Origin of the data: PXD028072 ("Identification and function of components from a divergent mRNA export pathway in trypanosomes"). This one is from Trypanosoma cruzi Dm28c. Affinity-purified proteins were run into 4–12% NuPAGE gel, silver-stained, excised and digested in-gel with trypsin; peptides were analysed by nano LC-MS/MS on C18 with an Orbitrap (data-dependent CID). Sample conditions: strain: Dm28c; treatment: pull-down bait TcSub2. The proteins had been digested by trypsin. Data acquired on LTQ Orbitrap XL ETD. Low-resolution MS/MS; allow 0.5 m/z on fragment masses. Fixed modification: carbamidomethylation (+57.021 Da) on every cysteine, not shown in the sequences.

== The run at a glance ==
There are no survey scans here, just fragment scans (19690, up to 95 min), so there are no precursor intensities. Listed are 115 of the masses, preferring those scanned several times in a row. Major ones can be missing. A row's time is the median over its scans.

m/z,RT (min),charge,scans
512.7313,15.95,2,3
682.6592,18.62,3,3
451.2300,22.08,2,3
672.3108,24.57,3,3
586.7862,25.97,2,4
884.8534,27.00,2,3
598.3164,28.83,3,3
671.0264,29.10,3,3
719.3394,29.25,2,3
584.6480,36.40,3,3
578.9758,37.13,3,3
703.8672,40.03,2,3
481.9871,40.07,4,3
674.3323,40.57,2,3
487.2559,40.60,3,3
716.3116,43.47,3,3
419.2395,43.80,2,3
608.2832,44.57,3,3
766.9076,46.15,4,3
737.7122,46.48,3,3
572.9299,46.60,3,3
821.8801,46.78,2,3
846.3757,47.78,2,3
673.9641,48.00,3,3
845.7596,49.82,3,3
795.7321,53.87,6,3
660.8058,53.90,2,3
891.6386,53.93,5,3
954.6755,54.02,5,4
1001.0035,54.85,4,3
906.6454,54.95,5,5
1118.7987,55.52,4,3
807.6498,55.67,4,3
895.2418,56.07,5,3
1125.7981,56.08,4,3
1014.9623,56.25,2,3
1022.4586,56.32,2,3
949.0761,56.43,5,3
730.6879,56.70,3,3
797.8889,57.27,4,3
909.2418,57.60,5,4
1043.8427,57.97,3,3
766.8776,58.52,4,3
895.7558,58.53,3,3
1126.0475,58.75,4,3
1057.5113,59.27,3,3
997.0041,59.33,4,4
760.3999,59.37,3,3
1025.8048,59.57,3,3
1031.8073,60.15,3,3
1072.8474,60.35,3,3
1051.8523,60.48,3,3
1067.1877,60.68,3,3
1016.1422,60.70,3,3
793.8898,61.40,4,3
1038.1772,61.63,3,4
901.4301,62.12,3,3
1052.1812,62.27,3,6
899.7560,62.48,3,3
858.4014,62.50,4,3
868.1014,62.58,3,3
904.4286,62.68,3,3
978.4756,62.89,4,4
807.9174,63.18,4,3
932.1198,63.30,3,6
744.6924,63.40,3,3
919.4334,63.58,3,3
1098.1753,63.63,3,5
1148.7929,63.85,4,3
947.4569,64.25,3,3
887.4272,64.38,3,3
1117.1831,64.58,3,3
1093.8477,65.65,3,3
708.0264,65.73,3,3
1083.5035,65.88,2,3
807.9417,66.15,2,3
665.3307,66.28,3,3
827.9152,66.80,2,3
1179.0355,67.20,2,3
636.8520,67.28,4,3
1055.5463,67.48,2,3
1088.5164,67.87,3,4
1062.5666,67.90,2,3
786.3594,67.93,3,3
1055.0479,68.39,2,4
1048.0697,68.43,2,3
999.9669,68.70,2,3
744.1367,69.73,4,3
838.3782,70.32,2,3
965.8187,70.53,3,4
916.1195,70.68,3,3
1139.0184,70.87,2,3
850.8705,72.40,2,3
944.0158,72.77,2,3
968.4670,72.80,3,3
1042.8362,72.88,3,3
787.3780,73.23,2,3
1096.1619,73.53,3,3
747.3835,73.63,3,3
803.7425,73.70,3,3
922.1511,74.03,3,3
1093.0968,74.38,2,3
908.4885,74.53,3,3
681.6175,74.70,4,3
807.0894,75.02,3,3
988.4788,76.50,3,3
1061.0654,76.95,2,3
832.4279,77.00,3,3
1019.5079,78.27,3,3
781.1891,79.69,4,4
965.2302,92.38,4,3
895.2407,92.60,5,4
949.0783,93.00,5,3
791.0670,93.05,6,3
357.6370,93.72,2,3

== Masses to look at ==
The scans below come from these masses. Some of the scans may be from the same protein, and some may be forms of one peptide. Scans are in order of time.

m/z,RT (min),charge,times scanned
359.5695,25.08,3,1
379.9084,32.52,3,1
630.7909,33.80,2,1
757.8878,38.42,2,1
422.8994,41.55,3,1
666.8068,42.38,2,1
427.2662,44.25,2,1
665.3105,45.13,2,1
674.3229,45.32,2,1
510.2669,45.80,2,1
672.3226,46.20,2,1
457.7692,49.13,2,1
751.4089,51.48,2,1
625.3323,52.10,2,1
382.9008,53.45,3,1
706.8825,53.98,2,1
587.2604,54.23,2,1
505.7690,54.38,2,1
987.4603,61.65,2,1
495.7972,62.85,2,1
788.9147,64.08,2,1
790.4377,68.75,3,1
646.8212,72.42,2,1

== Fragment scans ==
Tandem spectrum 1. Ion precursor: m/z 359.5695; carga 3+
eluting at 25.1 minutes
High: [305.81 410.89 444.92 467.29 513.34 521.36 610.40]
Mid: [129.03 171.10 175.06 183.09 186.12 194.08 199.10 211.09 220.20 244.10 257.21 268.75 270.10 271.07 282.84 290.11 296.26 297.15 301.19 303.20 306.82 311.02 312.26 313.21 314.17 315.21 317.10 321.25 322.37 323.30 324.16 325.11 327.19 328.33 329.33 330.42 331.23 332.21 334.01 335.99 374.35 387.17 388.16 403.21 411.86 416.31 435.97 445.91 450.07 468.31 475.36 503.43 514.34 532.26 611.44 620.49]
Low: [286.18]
Peaks accounted for:
- b2, 129.03
- y1, 175.06
- b6²⁺, 282.84
- y2-NH3, 286.18
- y2, 303.20
- y5²⁺, 305.81
- b7-H2O²⁺, 322.37
- b7²⁺, 331.23
- y7²⁺, 410.89
- y3, 416.31
- b5, 467.29
- b5 13C, 468.31
- y9²⁺, 503.43
- y4, 513.34
- y4 13C, 514.34
- y5, 610.40
- y5 13C, 611.44
Assignment: AGKPLPPLKR (prob. 99%)
Protein: Ribosomal protein L21E (C3747_29g182, A0A2H4G2S8)

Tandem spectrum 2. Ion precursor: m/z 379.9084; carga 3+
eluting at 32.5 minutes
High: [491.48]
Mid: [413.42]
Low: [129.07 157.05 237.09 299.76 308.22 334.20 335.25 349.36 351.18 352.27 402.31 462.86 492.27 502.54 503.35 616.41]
Peaks accounted for:
- a2, 129.07
- y7²⁺, 413.42
- y9²⁺, 491.48
Assignment: GVGVIVNKPVR (prob. 90%)
Protein: Ribosomal protein L21E (C3747_29g182, A0A2H4G2S8)

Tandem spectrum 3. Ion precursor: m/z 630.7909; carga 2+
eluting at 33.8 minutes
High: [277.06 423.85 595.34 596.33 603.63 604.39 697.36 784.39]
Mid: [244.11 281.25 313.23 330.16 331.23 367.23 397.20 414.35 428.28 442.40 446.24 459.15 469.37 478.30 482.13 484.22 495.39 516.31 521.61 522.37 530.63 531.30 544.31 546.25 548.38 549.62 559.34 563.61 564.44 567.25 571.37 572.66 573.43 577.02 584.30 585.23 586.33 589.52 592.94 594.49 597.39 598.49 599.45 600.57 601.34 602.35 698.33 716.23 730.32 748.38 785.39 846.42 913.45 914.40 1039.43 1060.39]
Peaks accounted for:
- b3-H2O, 330.16
- y3, 367.23
- b4-H2O, 459.15
- y4, 495.39
- b5-H2O, 546.25
- y5, 596.33
- y5 13C, 597.39
- y6, 697.36
- y6 13C, 698.33
- b7-H2O, 748.38
- y7, 784.39
- y7 13C, 785.39
- y8, 913.45
- y8 13C, 914.40
- b9-H2O, 1039.43
- y9, 1060.39
Assignment: EAFESTTQYGK (prob. 99%)
Protein: 3-hydroxy-3-methylglutaryl coenzyme A reductase (TCDM_02105, V5B780)

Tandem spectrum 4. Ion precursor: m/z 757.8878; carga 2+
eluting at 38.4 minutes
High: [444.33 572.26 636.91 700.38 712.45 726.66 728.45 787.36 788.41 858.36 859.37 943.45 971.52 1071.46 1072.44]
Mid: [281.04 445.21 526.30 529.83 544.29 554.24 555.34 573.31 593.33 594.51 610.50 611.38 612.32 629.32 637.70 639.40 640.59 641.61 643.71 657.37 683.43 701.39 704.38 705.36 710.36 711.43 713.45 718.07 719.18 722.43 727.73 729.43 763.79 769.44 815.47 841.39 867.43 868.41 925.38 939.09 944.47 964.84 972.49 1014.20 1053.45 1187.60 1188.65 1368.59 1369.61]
Peaks accounted for:
- y4, 444.33
- y4 13C, 445.21
- b5-H2O, 526.30
- b5, 544.29
- y5, 572.26
- y5 13C, 573.31
- y11²⁺, 594.51
- a6, 629.32
- b6-H2O, 639.40
- b6-H2O 13C, 640.59
- b6, 657.37
- y6, 700.38
- y6 13C, 701.39
- b7-H2O, 710.36
- b7-H2O 13C, 711.43
- b7, 728.45
- b7 13C, 729.43
- y7-H2O, 769.44
- y7, 787.36
- y7 13C, 788.41
- b8, 815.47
- y8-NH3, 841.39
- y8, 858.36
- y8 13C, 859.37
- b9-H2O, 925.38
- b9, 943.45
- b9 13C, 944.47
- y9, 971.52
- y9 13C, 972.49
- b10-H2O, 1053.45
- b10, 1071.46
- b10 13C, 1072.44
- y11, 1187.60
- y11 13C, 1188.65
- b13, 1368.59
Assignment: EVVSEIASQQPEAK (prob. 99%)
Protein: 3-hydroxy-3-methylglutaryl coenzyme A reductase (TCDM_02105, V5B780)

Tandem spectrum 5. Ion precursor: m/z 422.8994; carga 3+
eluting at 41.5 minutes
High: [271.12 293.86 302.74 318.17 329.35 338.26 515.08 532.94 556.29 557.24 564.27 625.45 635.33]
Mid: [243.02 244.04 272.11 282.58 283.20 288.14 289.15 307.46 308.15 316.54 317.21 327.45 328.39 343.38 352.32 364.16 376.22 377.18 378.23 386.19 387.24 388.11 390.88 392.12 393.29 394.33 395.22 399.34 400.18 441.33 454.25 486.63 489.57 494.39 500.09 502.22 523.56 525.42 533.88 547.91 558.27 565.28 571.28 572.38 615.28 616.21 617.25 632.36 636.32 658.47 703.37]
Peaks accounted for:
- y3-H2O, 271.12
- y6²⁺, 318.17
- b6²⁺, 352.32
- b9²⁺, 525.42
- y5, 564.27
- y5 13C, 565.28
- b5, 632.36
- y6, 635.33
- y6 13C, 636.32
- b6, 703.37
Assignment: QKDFLAFQAAK (prob. 90%)
Protein: Ribosomal protein L21E (C3747_29g182, A0A2H4G2S8)

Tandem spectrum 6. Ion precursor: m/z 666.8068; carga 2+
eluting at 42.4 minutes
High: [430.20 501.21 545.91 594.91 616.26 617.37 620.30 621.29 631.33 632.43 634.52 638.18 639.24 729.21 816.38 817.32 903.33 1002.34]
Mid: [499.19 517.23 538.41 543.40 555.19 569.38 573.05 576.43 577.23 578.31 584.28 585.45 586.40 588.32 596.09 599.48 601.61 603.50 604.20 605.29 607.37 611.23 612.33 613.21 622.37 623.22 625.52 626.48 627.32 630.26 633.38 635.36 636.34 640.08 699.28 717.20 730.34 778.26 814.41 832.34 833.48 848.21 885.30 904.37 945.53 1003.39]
Peaks accounted for:
- y4, 430.20
- b5-H2O, 499.19
- y5, 501.21
- b5, 517.23
- y11²⁺, 594.91
- b6, 604.20
- y6, 616.26
- y6 13C, 617.37
- y12²⁺, 638.18
- b7-H2O, 699.28
- b7, 717.20
- y7, 729.21
- y7 13C, 730.34
- y8, 816.38
- y8 13C, 817.32
- b8, 832.34
- b8 13C, 833.48
- b9-H2O, 885.30
- b9, 903.33
- b9 13C, 904.37
- y9, 945.53
- y10, 1002.34
- y10 13C, 1003.39
Assignment: GSWGESLDAPADK (prob. 99%)
Protein: RNA helicase (C4B63_81g40, A0A2V2UVK3)

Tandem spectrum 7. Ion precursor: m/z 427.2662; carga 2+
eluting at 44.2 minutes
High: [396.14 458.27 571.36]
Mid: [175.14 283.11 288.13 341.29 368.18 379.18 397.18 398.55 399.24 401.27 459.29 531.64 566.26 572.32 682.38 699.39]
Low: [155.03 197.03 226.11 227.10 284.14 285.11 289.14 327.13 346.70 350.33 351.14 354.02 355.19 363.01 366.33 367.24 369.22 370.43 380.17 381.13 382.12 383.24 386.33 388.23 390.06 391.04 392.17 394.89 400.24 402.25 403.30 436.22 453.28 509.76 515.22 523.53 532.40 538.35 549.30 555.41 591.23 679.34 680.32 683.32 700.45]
Peaks accounted for:
- b2, 155.03
- y1, 175.14
- b3, 283.11
- y2, 288.13
- a4, 368.18
- b4-NH3, 379.18
- b4, 396.14
- b4 13C, 397.18
- y3, 401.27
- y3 13C, 402.25
- b5-NH3, 436.22
- b5, 453.28
- y4, 458.27
- y4 13C, 459.29
- b6, 566.26
- y5, 571.36
- y5 13C, 572.32
- b7, 679.34
- b7 13C, 680.32
- y6-NH3, 682.38
- y6-NH3 13C, 683.32
- y6, 699.39
- y6 13C, 700.45
Assignment: GPQLGILR (prob. 99%)
Protein: RNA helicase (C4B63_81g40, A0A2V2UVK3)

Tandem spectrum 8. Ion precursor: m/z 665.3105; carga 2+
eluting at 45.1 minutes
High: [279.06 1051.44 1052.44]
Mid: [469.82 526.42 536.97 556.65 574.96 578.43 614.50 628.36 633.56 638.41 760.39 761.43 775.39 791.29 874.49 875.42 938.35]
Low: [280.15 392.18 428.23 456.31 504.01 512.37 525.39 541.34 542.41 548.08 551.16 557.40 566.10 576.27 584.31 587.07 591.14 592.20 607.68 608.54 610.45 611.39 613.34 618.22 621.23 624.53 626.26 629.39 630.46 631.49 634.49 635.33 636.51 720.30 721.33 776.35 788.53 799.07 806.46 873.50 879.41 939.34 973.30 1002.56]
Peaks accounted for:
- y2, 279.06
- y3, 392.18
- b4, 428.23
- b8²⁺, 469.82
- b9²⁺, 526.42
- b10²⁺, 574.96
- b6, 720.30
- b7, 791.29
- b8, 938.35
- b8 13C, 939.34
- b9, 1051.44
- b9 13C, 1052.44
Assignment: RAAEYEAM[Oxidation]IPY (prob. 95%)
Protein: Ribosomal protein L21E (C3747_29g182, A0A2H4G2S8)

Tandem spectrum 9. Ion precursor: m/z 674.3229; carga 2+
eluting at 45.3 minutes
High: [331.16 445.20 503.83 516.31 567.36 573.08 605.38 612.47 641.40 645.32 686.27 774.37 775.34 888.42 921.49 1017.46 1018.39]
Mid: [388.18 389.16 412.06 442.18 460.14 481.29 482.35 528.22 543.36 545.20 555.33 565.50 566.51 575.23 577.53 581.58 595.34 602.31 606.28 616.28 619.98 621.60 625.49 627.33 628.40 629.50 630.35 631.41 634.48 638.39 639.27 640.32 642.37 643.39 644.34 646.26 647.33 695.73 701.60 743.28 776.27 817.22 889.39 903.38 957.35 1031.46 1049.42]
Peaks accounted for:
- y3, 331.16
- y4, 388.18
- b4-H2O, 442.18
- y5, 445.20
- b4, 460.14
- a5, 545.20
- y6, 605.38
- y6 13C, 606.28
- b6, 686.27
- b7, 743.28
- y8, 775.34
- y8 13C, 776.27
- y9, 888.42
- y9 13C, 889.39
- b8, 903.38
- y10, 1017.46
- y10 13C, 1018.39
Assignment: GCLELIGCGGPSK (prob. 99%)
Protein: 3-hydroxy-3-methylglutaryl coenzyme A reductase (TCDM_02105, V5B780)

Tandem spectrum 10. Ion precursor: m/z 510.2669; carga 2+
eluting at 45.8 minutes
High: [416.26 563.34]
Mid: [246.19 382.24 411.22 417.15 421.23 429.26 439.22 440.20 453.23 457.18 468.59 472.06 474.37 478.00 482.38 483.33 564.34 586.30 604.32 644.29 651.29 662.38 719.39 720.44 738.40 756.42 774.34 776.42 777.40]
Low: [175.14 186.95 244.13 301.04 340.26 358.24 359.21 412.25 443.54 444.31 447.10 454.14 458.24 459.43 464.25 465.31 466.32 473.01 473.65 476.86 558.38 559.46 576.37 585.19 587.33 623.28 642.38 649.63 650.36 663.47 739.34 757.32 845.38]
Peaks accounted for:
- y1, 175.14
- b3, 244.13
- y2, 246.19
- b4, 301.04
- b5, 358.24
- y3, 359.21
- y4, 416.26
- y4 13C, 417.15
- b6-H2O, 439.22
- b6-H2O 13C, 440.20
- b6, 457.18
- b6 13C, 458.24
- y5, 563.34
- y5 13C, 564.34
- b7-H2O, 586.30
- b7-H2O 13C, 587.33
- b7, 604.32
- y6, 662.38
- y6 13C, 663.47
- y7, 719.39
- y7 13C, 720.44
- b9-H2O, 756.42
- b9-H2O 13C, 757.32
- b9, 774.34
- y8, 776.42
- y8 13C, 777.40
- b10, 845.38
Assignment: GGEGGVFGLAR (prob. 99%)
Protein: RNA helicase (C4B63_81g40, A0A2V2UVK3)

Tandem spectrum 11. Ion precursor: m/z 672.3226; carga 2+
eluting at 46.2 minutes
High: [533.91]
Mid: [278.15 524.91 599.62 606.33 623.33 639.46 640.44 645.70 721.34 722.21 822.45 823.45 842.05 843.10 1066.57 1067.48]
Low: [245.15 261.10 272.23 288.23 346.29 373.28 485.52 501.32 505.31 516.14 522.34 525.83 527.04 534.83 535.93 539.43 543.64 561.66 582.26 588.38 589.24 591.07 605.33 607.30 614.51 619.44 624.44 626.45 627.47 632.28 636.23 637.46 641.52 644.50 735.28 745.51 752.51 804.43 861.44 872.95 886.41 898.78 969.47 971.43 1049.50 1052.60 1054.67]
Peaks accounted for:
- y2, 272.23
- b2, 278.15
- y3, 373.28
- y4, 501.32
- b4-NH3, 505.31
- b4, 522.34
- y9-H2O²⁺, 524.91
- y9²⁺, 533.91
- b5-H2O, 605.33
- b5-NH3, 606.33
- b5-NH3 13C, 607.30
- b5, 623.33
- b5 13C, 624.44
- y6, 721.34
- y6 13C, 722.21
- y7-H2O, 804.43
- y7, 822.45
- y7 13C, 823.45
- y8, 969.47
- b8, 971.43
- y9-NH3, 1049.50
- y9, 1066.57
- y9 13C, 1067.48
Assignment: YNPFTGYQTPR (prob. 99%)
Protein: RNA helicase (C4B63_81g40, A0A2V2UVK3)

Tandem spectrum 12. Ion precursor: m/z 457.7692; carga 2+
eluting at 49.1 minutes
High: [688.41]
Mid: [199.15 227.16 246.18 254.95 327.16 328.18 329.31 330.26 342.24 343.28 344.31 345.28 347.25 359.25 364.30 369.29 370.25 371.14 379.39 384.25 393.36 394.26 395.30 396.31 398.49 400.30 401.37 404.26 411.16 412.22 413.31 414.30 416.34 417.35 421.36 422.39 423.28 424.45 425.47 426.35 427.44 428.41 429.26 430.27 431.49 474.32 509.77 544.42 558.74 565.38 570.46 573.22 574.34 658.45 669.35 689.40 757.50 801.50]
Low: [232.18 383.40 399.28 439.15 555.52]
Peaks accounted for:
- a2, 199.15
- b2, 227.16
- y2, 232.18
- b3, 342.24
- y3, 345.28
- a4, 413.31
- y4, 474.32
- b5, 570.46
- y5, 573.22
- y5 13C, 574.34
- y6, 688.41
- y6 13C, 689.40
- y7, 801.50
Assignment: LLDVELGR (prob. 99%)
Protein: Mannosyltransferase (TCDM_01114, V5DRF7)

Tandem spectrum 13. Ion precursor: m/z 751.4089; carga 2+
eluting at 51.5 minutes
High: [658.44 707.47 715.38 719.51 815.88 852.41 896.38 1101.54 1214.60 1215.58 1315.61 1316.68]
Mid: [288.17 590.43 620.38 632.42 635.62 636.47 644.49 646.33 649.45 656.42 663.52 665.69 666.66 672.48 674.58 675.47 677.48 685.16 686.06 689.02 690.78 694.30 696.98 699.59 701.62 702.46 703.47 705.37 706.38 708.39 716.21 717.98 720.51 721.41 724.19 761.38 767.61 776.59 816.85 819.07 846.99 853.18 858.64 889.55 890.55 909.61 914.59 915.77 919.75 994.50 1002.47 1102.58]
Peaks accounted for: none made
Assignment: no peptide assigned

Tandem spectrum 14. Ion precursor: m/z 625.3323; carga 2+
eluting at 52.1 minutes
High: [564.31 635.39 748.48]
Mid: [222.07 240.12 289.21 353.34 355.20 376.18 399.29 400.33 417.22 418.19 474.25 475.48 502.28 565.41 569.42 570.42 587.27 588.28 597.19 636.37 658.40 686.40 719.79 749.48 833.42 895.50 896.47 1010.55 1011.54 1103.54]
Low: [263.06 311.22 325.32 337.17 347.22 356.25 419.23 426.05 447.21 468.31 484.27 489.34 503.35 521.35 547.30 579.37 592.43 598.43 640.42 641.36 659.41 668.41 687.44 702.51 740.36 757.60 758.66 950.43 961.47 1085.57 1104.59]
Compared with scan 5, this peptide measures about 17.03 Da lighter. The peaks in common include that scan's y5 and y6. Moved by the same mass: that scan's b6 to 686.40.
Peaks accounted for:
- b2-H2O, 222.07
- b2, 240.12
- y3, 289.21
- b3-H2O, 337.17
- b3, 355.20
- b3 13C, 356.25
- y4-H2O, 399.29
- y4-NH3, 400.33
- y4, 417.22
- a4, 474.25
- b4-H2O, 484.27
- b4, 502.28
- b4 13C, 503.35
- y5-NH3, 547.30
- y5, 564.31
- y5 13C, 565.41
- a5, 587.27
- y6, 635.39
- y6 13C, 636.37
- a6, 658.40
- b6-H2O, 668.41
- b6, 686.40
- b6 13C, 687.44
- y7, 748.48
- y7 13C, 749.48
- b7, 833.42
- y8, 895.50
- y8 13C, 896.47
- b8, 961.47
- y9, 1010.55
- y9 13C, 1011.54
- b10-H2O, 1085.57
- b10, 1103.54
- b10 13C, 1104.59
Assignment: [Gln->pyro-Glu]-QKDFLAFQAAK (prob. 99%)
Protein: Ribosomal protein L21E (C3747_29g182, A0A2H4G2S8)

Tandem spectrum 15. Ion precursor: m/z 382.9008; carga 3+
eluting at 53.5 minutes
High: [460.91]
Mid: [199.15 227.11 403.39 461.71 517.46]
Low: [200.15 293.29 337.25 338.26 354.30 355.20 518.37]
Peaks accounted for:
- a2, 199.15
- b2, 227.11
- y6²⁺, 403.39
- y7²⁺, 460.91
- y8²⁺, 517.46
Assignment: LIDFLEIKR (prob. 90%)
Protein: RNA helicase (C4B63_81g40, A0A2V2UVK3)

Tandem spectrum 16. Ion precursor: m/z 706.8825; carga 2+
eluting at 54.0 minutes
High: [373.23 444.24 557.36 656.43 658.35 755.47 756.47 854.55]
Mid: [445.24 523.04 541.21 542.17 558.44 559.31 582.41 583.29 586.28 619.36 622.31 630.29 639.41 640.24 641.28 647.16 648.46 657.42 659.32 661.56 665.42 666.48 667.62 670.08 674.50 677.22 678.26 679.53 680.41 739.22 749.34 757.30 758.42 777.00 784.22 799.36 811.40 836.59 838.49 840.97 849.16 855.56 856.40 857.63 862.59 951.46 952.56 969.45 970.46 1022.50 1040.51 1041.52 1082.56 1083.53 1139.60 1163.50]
Peaks accounted for:
- y3, 373.23
- y4, 444.24
- y4 13C, 445.24
- b6-H2O, 541.21
- y5, 557.36
- y5 13C, 558.44
- b6, 559.31
- a7, 630.29
- y6-NH3, 639.41
- b7-H2O, 640.24
- b7-H2O 13C, 641.28
- y6, 656.43
- y6 13C, 657.42
- b7, 658.35
- b7 13C, 659.32
- y7, 755.47
- y7 13C, 756.47
- y8-H2O, 836.59
- b9-H2O, 838.49
- y8, 854.55
- y8 13C, 855.56
- b9, 856.40
- b10-H2O, 951.46
- b10-H2O 13C, 952.56
- b10, 969.45
- b10 13C, 970.46
- b11-H2O, 1022.50
- b11, 1040.51
- b11 13C, 1041.52
- y10, 1082.56
- y10 13C, 1083.53
- y11, 1139.60
Assignment: TGDGPMVVVLAPTR (prob. 99%)
Protein: RNA helicase (C4B63_81g40, A0A2V2UVK3)

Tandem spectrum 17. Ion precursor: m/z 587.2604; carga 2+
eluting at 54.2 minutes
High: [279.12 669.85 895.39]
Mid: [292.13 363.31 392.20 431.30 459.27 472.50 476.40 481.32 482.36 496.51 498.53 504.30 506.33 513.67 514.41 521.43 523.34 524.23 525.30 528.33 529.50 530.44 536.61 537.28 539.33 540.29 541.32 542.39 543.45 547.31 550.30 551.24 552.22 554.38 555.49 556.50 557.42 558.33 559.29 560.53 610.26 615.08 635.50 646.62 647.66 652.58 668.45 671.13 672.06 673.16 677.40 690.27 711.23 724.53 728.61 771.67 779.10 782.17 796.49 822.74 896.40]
Compared with scan 8, the neutral mass is about 156.10 Da lighter. Recurring here: scan 8's y2 and y3. Shifted by that mass: that scan's b8 to 782.17 (b7 here), b9 to 895.39 (b8 here).
Peaks accounted for:
- y2, 279.12
- y3, 392.20
- y4, 539.33
- y5, 610.26
- b7, 782.17
- b8, 895.39
- b8 13C, 896.40
Assignment: AAEYEAM[Oxidation]IPY (prob. 65%)
Protein: Ribosomal protein L21E (C3747_29g182, A0A2H4G2S8), if the peptide is right

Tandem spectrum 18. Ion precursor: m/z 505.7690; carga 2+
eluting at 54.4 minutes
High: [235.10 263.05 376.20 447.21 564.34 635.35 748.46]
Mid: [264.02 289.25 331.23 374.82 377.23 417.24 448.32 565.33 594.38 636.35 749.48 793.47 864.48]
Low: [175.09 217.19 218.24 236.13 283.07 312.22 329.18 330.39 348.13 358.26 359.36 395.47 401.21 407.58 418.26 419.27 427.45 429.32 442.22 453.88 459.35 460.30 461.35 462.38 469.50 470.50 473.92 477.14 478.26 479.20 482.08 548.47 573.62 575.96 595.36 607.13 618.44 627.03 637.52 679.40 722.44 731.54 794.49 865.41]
Compared with scan 5, this peptide measures about 256.15 Da lighter. The peaks in common include scan 5's y5 and y6. Moved by the same mass: scan 5's b5 to 376.20 (b3 here), b6 to 447.21 (b4 here).
Peaks accounted for:
- y2, 218.24
- a2, 235.10
- b2, 263.05
- y3, 289.25
- a3, 348.13
- b3-H2O, 358.26
- y7²⁺, 374.82
- b3, 376.20
- b3 13C, 377.23
- y4, 417.24
- y4 13C, 418.26
- b4-H2O, 429.32
- b4, 447.21
- y5, 564.34
- y5 13C, 565.33
- b5, 594.38
- b5 13C, 595.36
- y6-NH3, 618.44
- y6, 635.35
- y6 13C, 636.35
- b6, 722.44
- y7, 748.46
- y7 13C, 749.48
- b7, 793.47
- b7 13C, 794.49
- b8, 864.48
- b8 13C, 865.41
Assignment: DFLAFQAAK (prob. 99%)
Protein: Ribosomal protein L21E (C3747_29g182, A0A2H4G2S8)

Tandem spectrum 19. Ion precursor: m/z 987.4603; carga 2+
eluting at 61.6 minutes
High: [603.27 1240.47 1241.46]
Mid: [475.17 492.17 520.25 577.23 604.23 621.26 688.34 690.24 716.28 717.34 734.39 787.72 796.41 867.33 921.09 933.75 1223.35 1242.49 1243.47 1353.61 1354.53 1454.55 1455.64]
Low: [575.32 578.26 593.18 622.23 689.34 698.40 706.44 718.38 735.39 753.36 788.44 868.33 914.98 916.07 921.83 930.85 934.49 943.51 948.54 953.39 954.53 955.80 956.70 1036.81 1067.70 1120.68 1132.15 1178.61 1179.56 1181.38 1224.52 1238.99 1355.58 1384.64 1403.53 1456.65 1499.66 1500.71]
Peaks accounted for:
- y3, 475.17
- a5, 492.17
- b5, 520.25
- a6, 593.18
- b6-H2O, 603.27
- b6, 621.26
- b6 13C, 622.23
- a7, 706.44
- b7-H2O, 716.28
- b7, 734.39
- b7 13C, 735.39
- y5, 753.36
- y12²⁺, 796.41
- y6, 867.33
- y6 13C, 868.33
- y9, 1240.47
- y9 13C, 1241.46
- y10, 1353.61
- y10 13C, 1354.53
- b12, 1384.64
- y11, 1454.55
- y11 13C, 1455.64
- b13, 1499.66
- b13 13C, 1500.71
Assignment: [Gln->pyro-Glu]-QSALHTIPFENYDWNR (prob. 99%)
Protein: 3-hydroxy-3-methylglutaryl coenzyme A reductase (TCDM_02105, V5B780)

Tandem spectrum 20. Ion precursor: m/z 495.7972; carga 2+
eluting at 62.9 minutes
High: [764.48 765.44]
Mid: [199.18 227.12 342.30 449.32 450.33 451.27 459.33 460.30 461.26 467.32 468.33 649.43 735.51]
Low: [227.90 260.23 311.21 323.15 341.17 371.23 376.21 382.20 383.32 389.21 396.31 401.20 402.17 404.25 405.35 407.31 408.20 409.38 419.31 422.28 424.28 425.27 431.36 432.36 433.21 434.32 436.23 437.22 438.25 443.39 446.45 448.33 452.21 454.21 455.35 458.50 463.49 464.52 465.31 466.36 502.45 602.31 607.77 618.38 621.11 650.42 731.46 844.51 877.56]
Peaks accounted for:
- a2, 199.18
- b2, 227.12
- y2, 260.23
- b3, 342.30
- y3-H2O, 371.23
- y3, 389.21
- y4, 502.45
- b5, 602.31
- y5, 649.43
- y5 13C, 650.42
- b6, 731.46
- y6, 764.48
- y6 13C, 765.44
- b7, 844.51
- y7, 877.56
Assignment: LIDFLEIK (prob. 99%)
Protein: RNA helicase (C4B63_81g40, A0A2V2UVK3)

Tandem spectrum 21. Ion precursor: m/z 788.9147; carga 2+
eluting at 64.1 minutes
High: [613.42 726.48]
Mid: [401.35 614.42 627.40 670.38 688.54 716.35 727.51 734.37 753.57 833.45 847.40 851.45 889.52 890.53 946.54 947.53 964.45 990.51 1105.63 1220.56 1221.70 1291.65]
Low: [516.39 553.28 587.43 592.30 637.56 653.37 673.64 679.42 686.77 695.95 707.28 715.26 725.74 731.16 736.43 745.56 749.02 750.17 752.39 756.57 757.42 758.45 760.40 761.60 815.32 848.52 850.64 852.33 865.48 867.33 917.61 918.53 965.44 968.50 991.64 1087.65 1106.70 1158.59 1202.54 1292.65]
Peaks accounted for:
- y3, 401.35
- y4, 516.39
- y9²⁺, 553.28
- b6, 587.43
- y5, 613.42
- y5 13C, 614.42
- b7-H2O, 670.38
- y6, 726.48
- y6 13C, 727.51
- b8-H2O, 833.45
- b8, 851.45
- b8 13C, 852.33
- y7, 889.52
- y7 13C, 890.53
- b9-H2O, 946.54
- b9-H2O 13C, 947.53
- b9, 964.45
- b9 13C, 965.44
- y8, 990.51
- y8 13C, 991.64
- y9-H2O, 1087.65
- y9, 1105.63
- y9 13C, 1106.70
- b11-H2O, 1158.59
- y10-H2O, 1202.54
- y10, 1220.56
- y10 13C, 1221.70
- y11, 1291.65
- y11 13C, 1292.65
Assignment: VSVADDTYLPDILR (prob. 99%)
Protein: Small-subunit processome Utp12 domain-containing protein (TCDM_02384, V5B6K0)

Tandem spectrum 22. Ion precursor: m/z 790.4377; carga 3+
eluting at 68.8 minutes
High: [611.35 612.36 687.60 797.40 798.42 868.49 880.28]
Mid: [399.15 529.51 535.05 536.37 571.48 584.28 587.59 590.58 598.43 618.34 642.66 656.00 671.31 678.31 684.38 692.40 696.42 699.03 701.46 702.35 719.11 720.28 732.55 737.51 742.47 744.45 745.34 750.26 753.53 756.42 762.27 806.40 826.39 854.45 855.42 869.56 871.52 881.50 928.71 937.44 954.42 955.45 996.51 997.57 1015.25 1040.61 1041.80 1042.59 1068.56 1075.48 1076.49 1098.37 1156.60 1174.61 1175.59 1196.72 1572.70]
Peaks accounted for:
- y6²⁺, 399.15
- b12²⁺, 587.59
- y10²⁺, 598.43
- y5, 611.35
- y5 13C, 612.36
- b6, 618.34
- b14-H2O²⁺, 678.31
- b14²⁺, 687.60
- b15-H2O²⁺, 742.47
- y6, 797.40
- y6 13C, 798.42
- b8, 806.40
- y15²⁺, 826.39
- y7, 868.49
- y7 13C, 869.56
- b17²⁺, 880.28
- b18²⁺, 928.71
- y8, 996.51
- y8 13C, 997.57
- b20²⁺, 1041.80
- b11, 1075.48
- b11 13C, 1076.49
- b21²⁺, 1098.37
- b12-H2O, 1156.60
- b12, 1174.61
- b12 13C, 1175.59
- b16, 1572.70
Assignment: LTAQGFTSPTAVQAQAWPILLR (prob. 90%)
Protein: RNA helicase (C4B63_81g40, A0A2V2UVK3)

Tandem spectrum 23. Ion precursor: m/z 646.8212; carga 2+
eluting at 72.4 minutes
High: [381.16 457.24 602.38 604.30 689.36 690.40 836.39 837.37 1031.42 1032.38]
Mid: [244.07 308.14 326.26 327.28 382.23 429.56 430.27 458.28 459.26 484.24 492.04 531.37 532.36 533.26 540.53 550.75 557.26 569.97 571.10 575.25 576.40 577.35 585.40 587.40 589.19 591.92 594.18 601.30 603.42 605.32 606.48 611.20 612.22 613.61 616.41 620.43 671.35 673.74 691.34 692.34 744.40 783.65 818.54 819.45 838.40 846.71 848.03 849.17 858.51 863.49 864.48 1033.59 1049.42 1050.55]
Peaks accounted for:
- y2, 244.07
- b3-H2O, 308.14
- b3, 326.26
- y3, 430.27
- b4, 457.24
- b4 13C, 458.28
- y8²⁺, 484.24
- y4, 531.37
- y5-NH3, 585.40
- y5, 602.38
- y5 13C, 603.42
- b5, 604.30
- b5 13C, 605.32
- y6-H2O, 671.35
- y6, 689.36
- b7-H2O, 744.40
- y7, 836.39
- y7 13C, 837.37
- b8, 863.49
- b8 13C, 864.48
- b9-H2O, 1031.42
- b9-H2O 13C, 1032.38
- b9, 1049.42
- b9 13C, 1050.55
Assignment: [Gln->pyro-Glu]-QTLMFSATWPK (prob. 99%)
Protein: RNA helicase (C4B63_81g40, A0A2V2UVK3)

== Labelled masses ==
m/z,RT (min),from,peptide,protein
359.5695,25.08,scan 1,AGKPLPPLKR,Ribosomal protein L21E (A0A2H4G2S8)
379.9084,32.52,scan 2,GVGVIVNKPVR,Ribosomal protein L21E (A0A2H4G2S8)
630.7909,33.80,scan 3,EAFESTTQYGK,3-hydroxy-3-methylglutaryl coenzyme A reductase (V5B780)
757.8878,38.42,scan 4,EVVSEIASQQPEAK,3-hydroxy-3-methylglutaryl coenzyme A reductase (V5B780)
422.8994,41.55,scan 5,QKDFLAFQAAK,Ribosomal protein L21E (A0A2H4G2S8)
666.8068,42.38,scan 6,GSWGESLDAPADK,RNA helicase (A0A2V2UVK3)
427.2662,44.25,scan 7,GPQLGILR,RNA helicase (A0A2V2UVK3)
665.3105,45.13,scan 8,RAAEYEAM[Oxidation]IPY,Ribosomal protein L21E (A0A2H4G2S8)
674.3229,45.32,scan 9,GCLELIGCGGPSK,3-hydroxy-3-methylglutaryl coenzyme A reductase (V5B780)
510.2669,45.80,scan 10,GGEGGVFGLAR,RNA helicase (A0A2V2UVK3)
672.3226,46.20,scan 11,YNPFTGYQTPR,RNA helicase (A0A2V2UVK3)
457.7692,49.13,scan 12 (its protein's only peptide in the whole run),LLDVELGR,Mannosyltransferase (V5DRF7) (rests on one peptide)
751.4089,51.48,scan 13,unassigned,-
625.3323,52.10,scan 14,[Gln->pyro-Glu]-QKDFLAFQAAK,Ribosomal protein L21E (A0A2H4G2S8)
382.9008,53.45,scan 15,LIDFLEIKR,RNA helicase (A0A2V2UVK3)
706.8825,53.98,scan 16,TGDGPMVVVLAPTR,RNA helicase (A0A2V2UVK3)
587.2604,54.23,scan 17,AAEYEAM[Oxidation]IPY (uncertain),"Ribosomal protein L21E (A0A2H4G2S8), if the peptide is right"
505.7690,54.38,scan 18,DFLAFQAAK,Ribosomal protein L21E (A0A2H4G2S8)
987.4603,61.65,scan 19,[Gln->pyro-Glu]-QSALHTIPFENYDWNR,3-hydroxy-3-methylglutaryl coenzyme A reductase (V5B780)
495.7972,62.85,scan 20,LIDFLEIK,RNA helicase (A0A2V2UVK3)
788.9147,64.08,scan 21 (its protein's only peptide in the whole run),VSVADDTYLPDILR,Small-subunit processome Utp12 domain-containing protein (V5B6K0) (rests on one peptide)
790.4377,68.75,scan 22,LTAQGFTSPTAVQAQAWPILLR,RNA helicase (A0A2V2UVK3)
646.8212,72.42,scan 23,[Gln->pyro-Glu]-QTLMFSATWPK,RNA helicase (A0A2V2UVK3)

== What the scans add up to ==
- Scans 1, 2, 5, 8, 14 and 18: 5 peptides of Ribosomal protein L21E (C3747_29g182, A0A2H4G2S8). These scans cover residues 71-81, 109-119, 121-130 and 149-159 of its 159 residues. Scan 17 may belong here too.
- Scans 3, 4, 9 and 19: 4 peptides of 3-hydroxy-3-methylglutaryl coenzyme A reductase (TCDM_02105, V5B780). These scans cover residues 56-69, 72-87, 184-194 and 377-389 of its 435 residues.
- Scans 6, 7, 10, 11, 15, 16, 20, 22 and 23: 9 peptides of RNA helicase (C4B63_81g40, A0A2V2UVK3). These scans cover residues 6-16, 32-44, 127-148, 182-195, 225-232, 245-253, 291-301 and 548-558 of its 595 residues.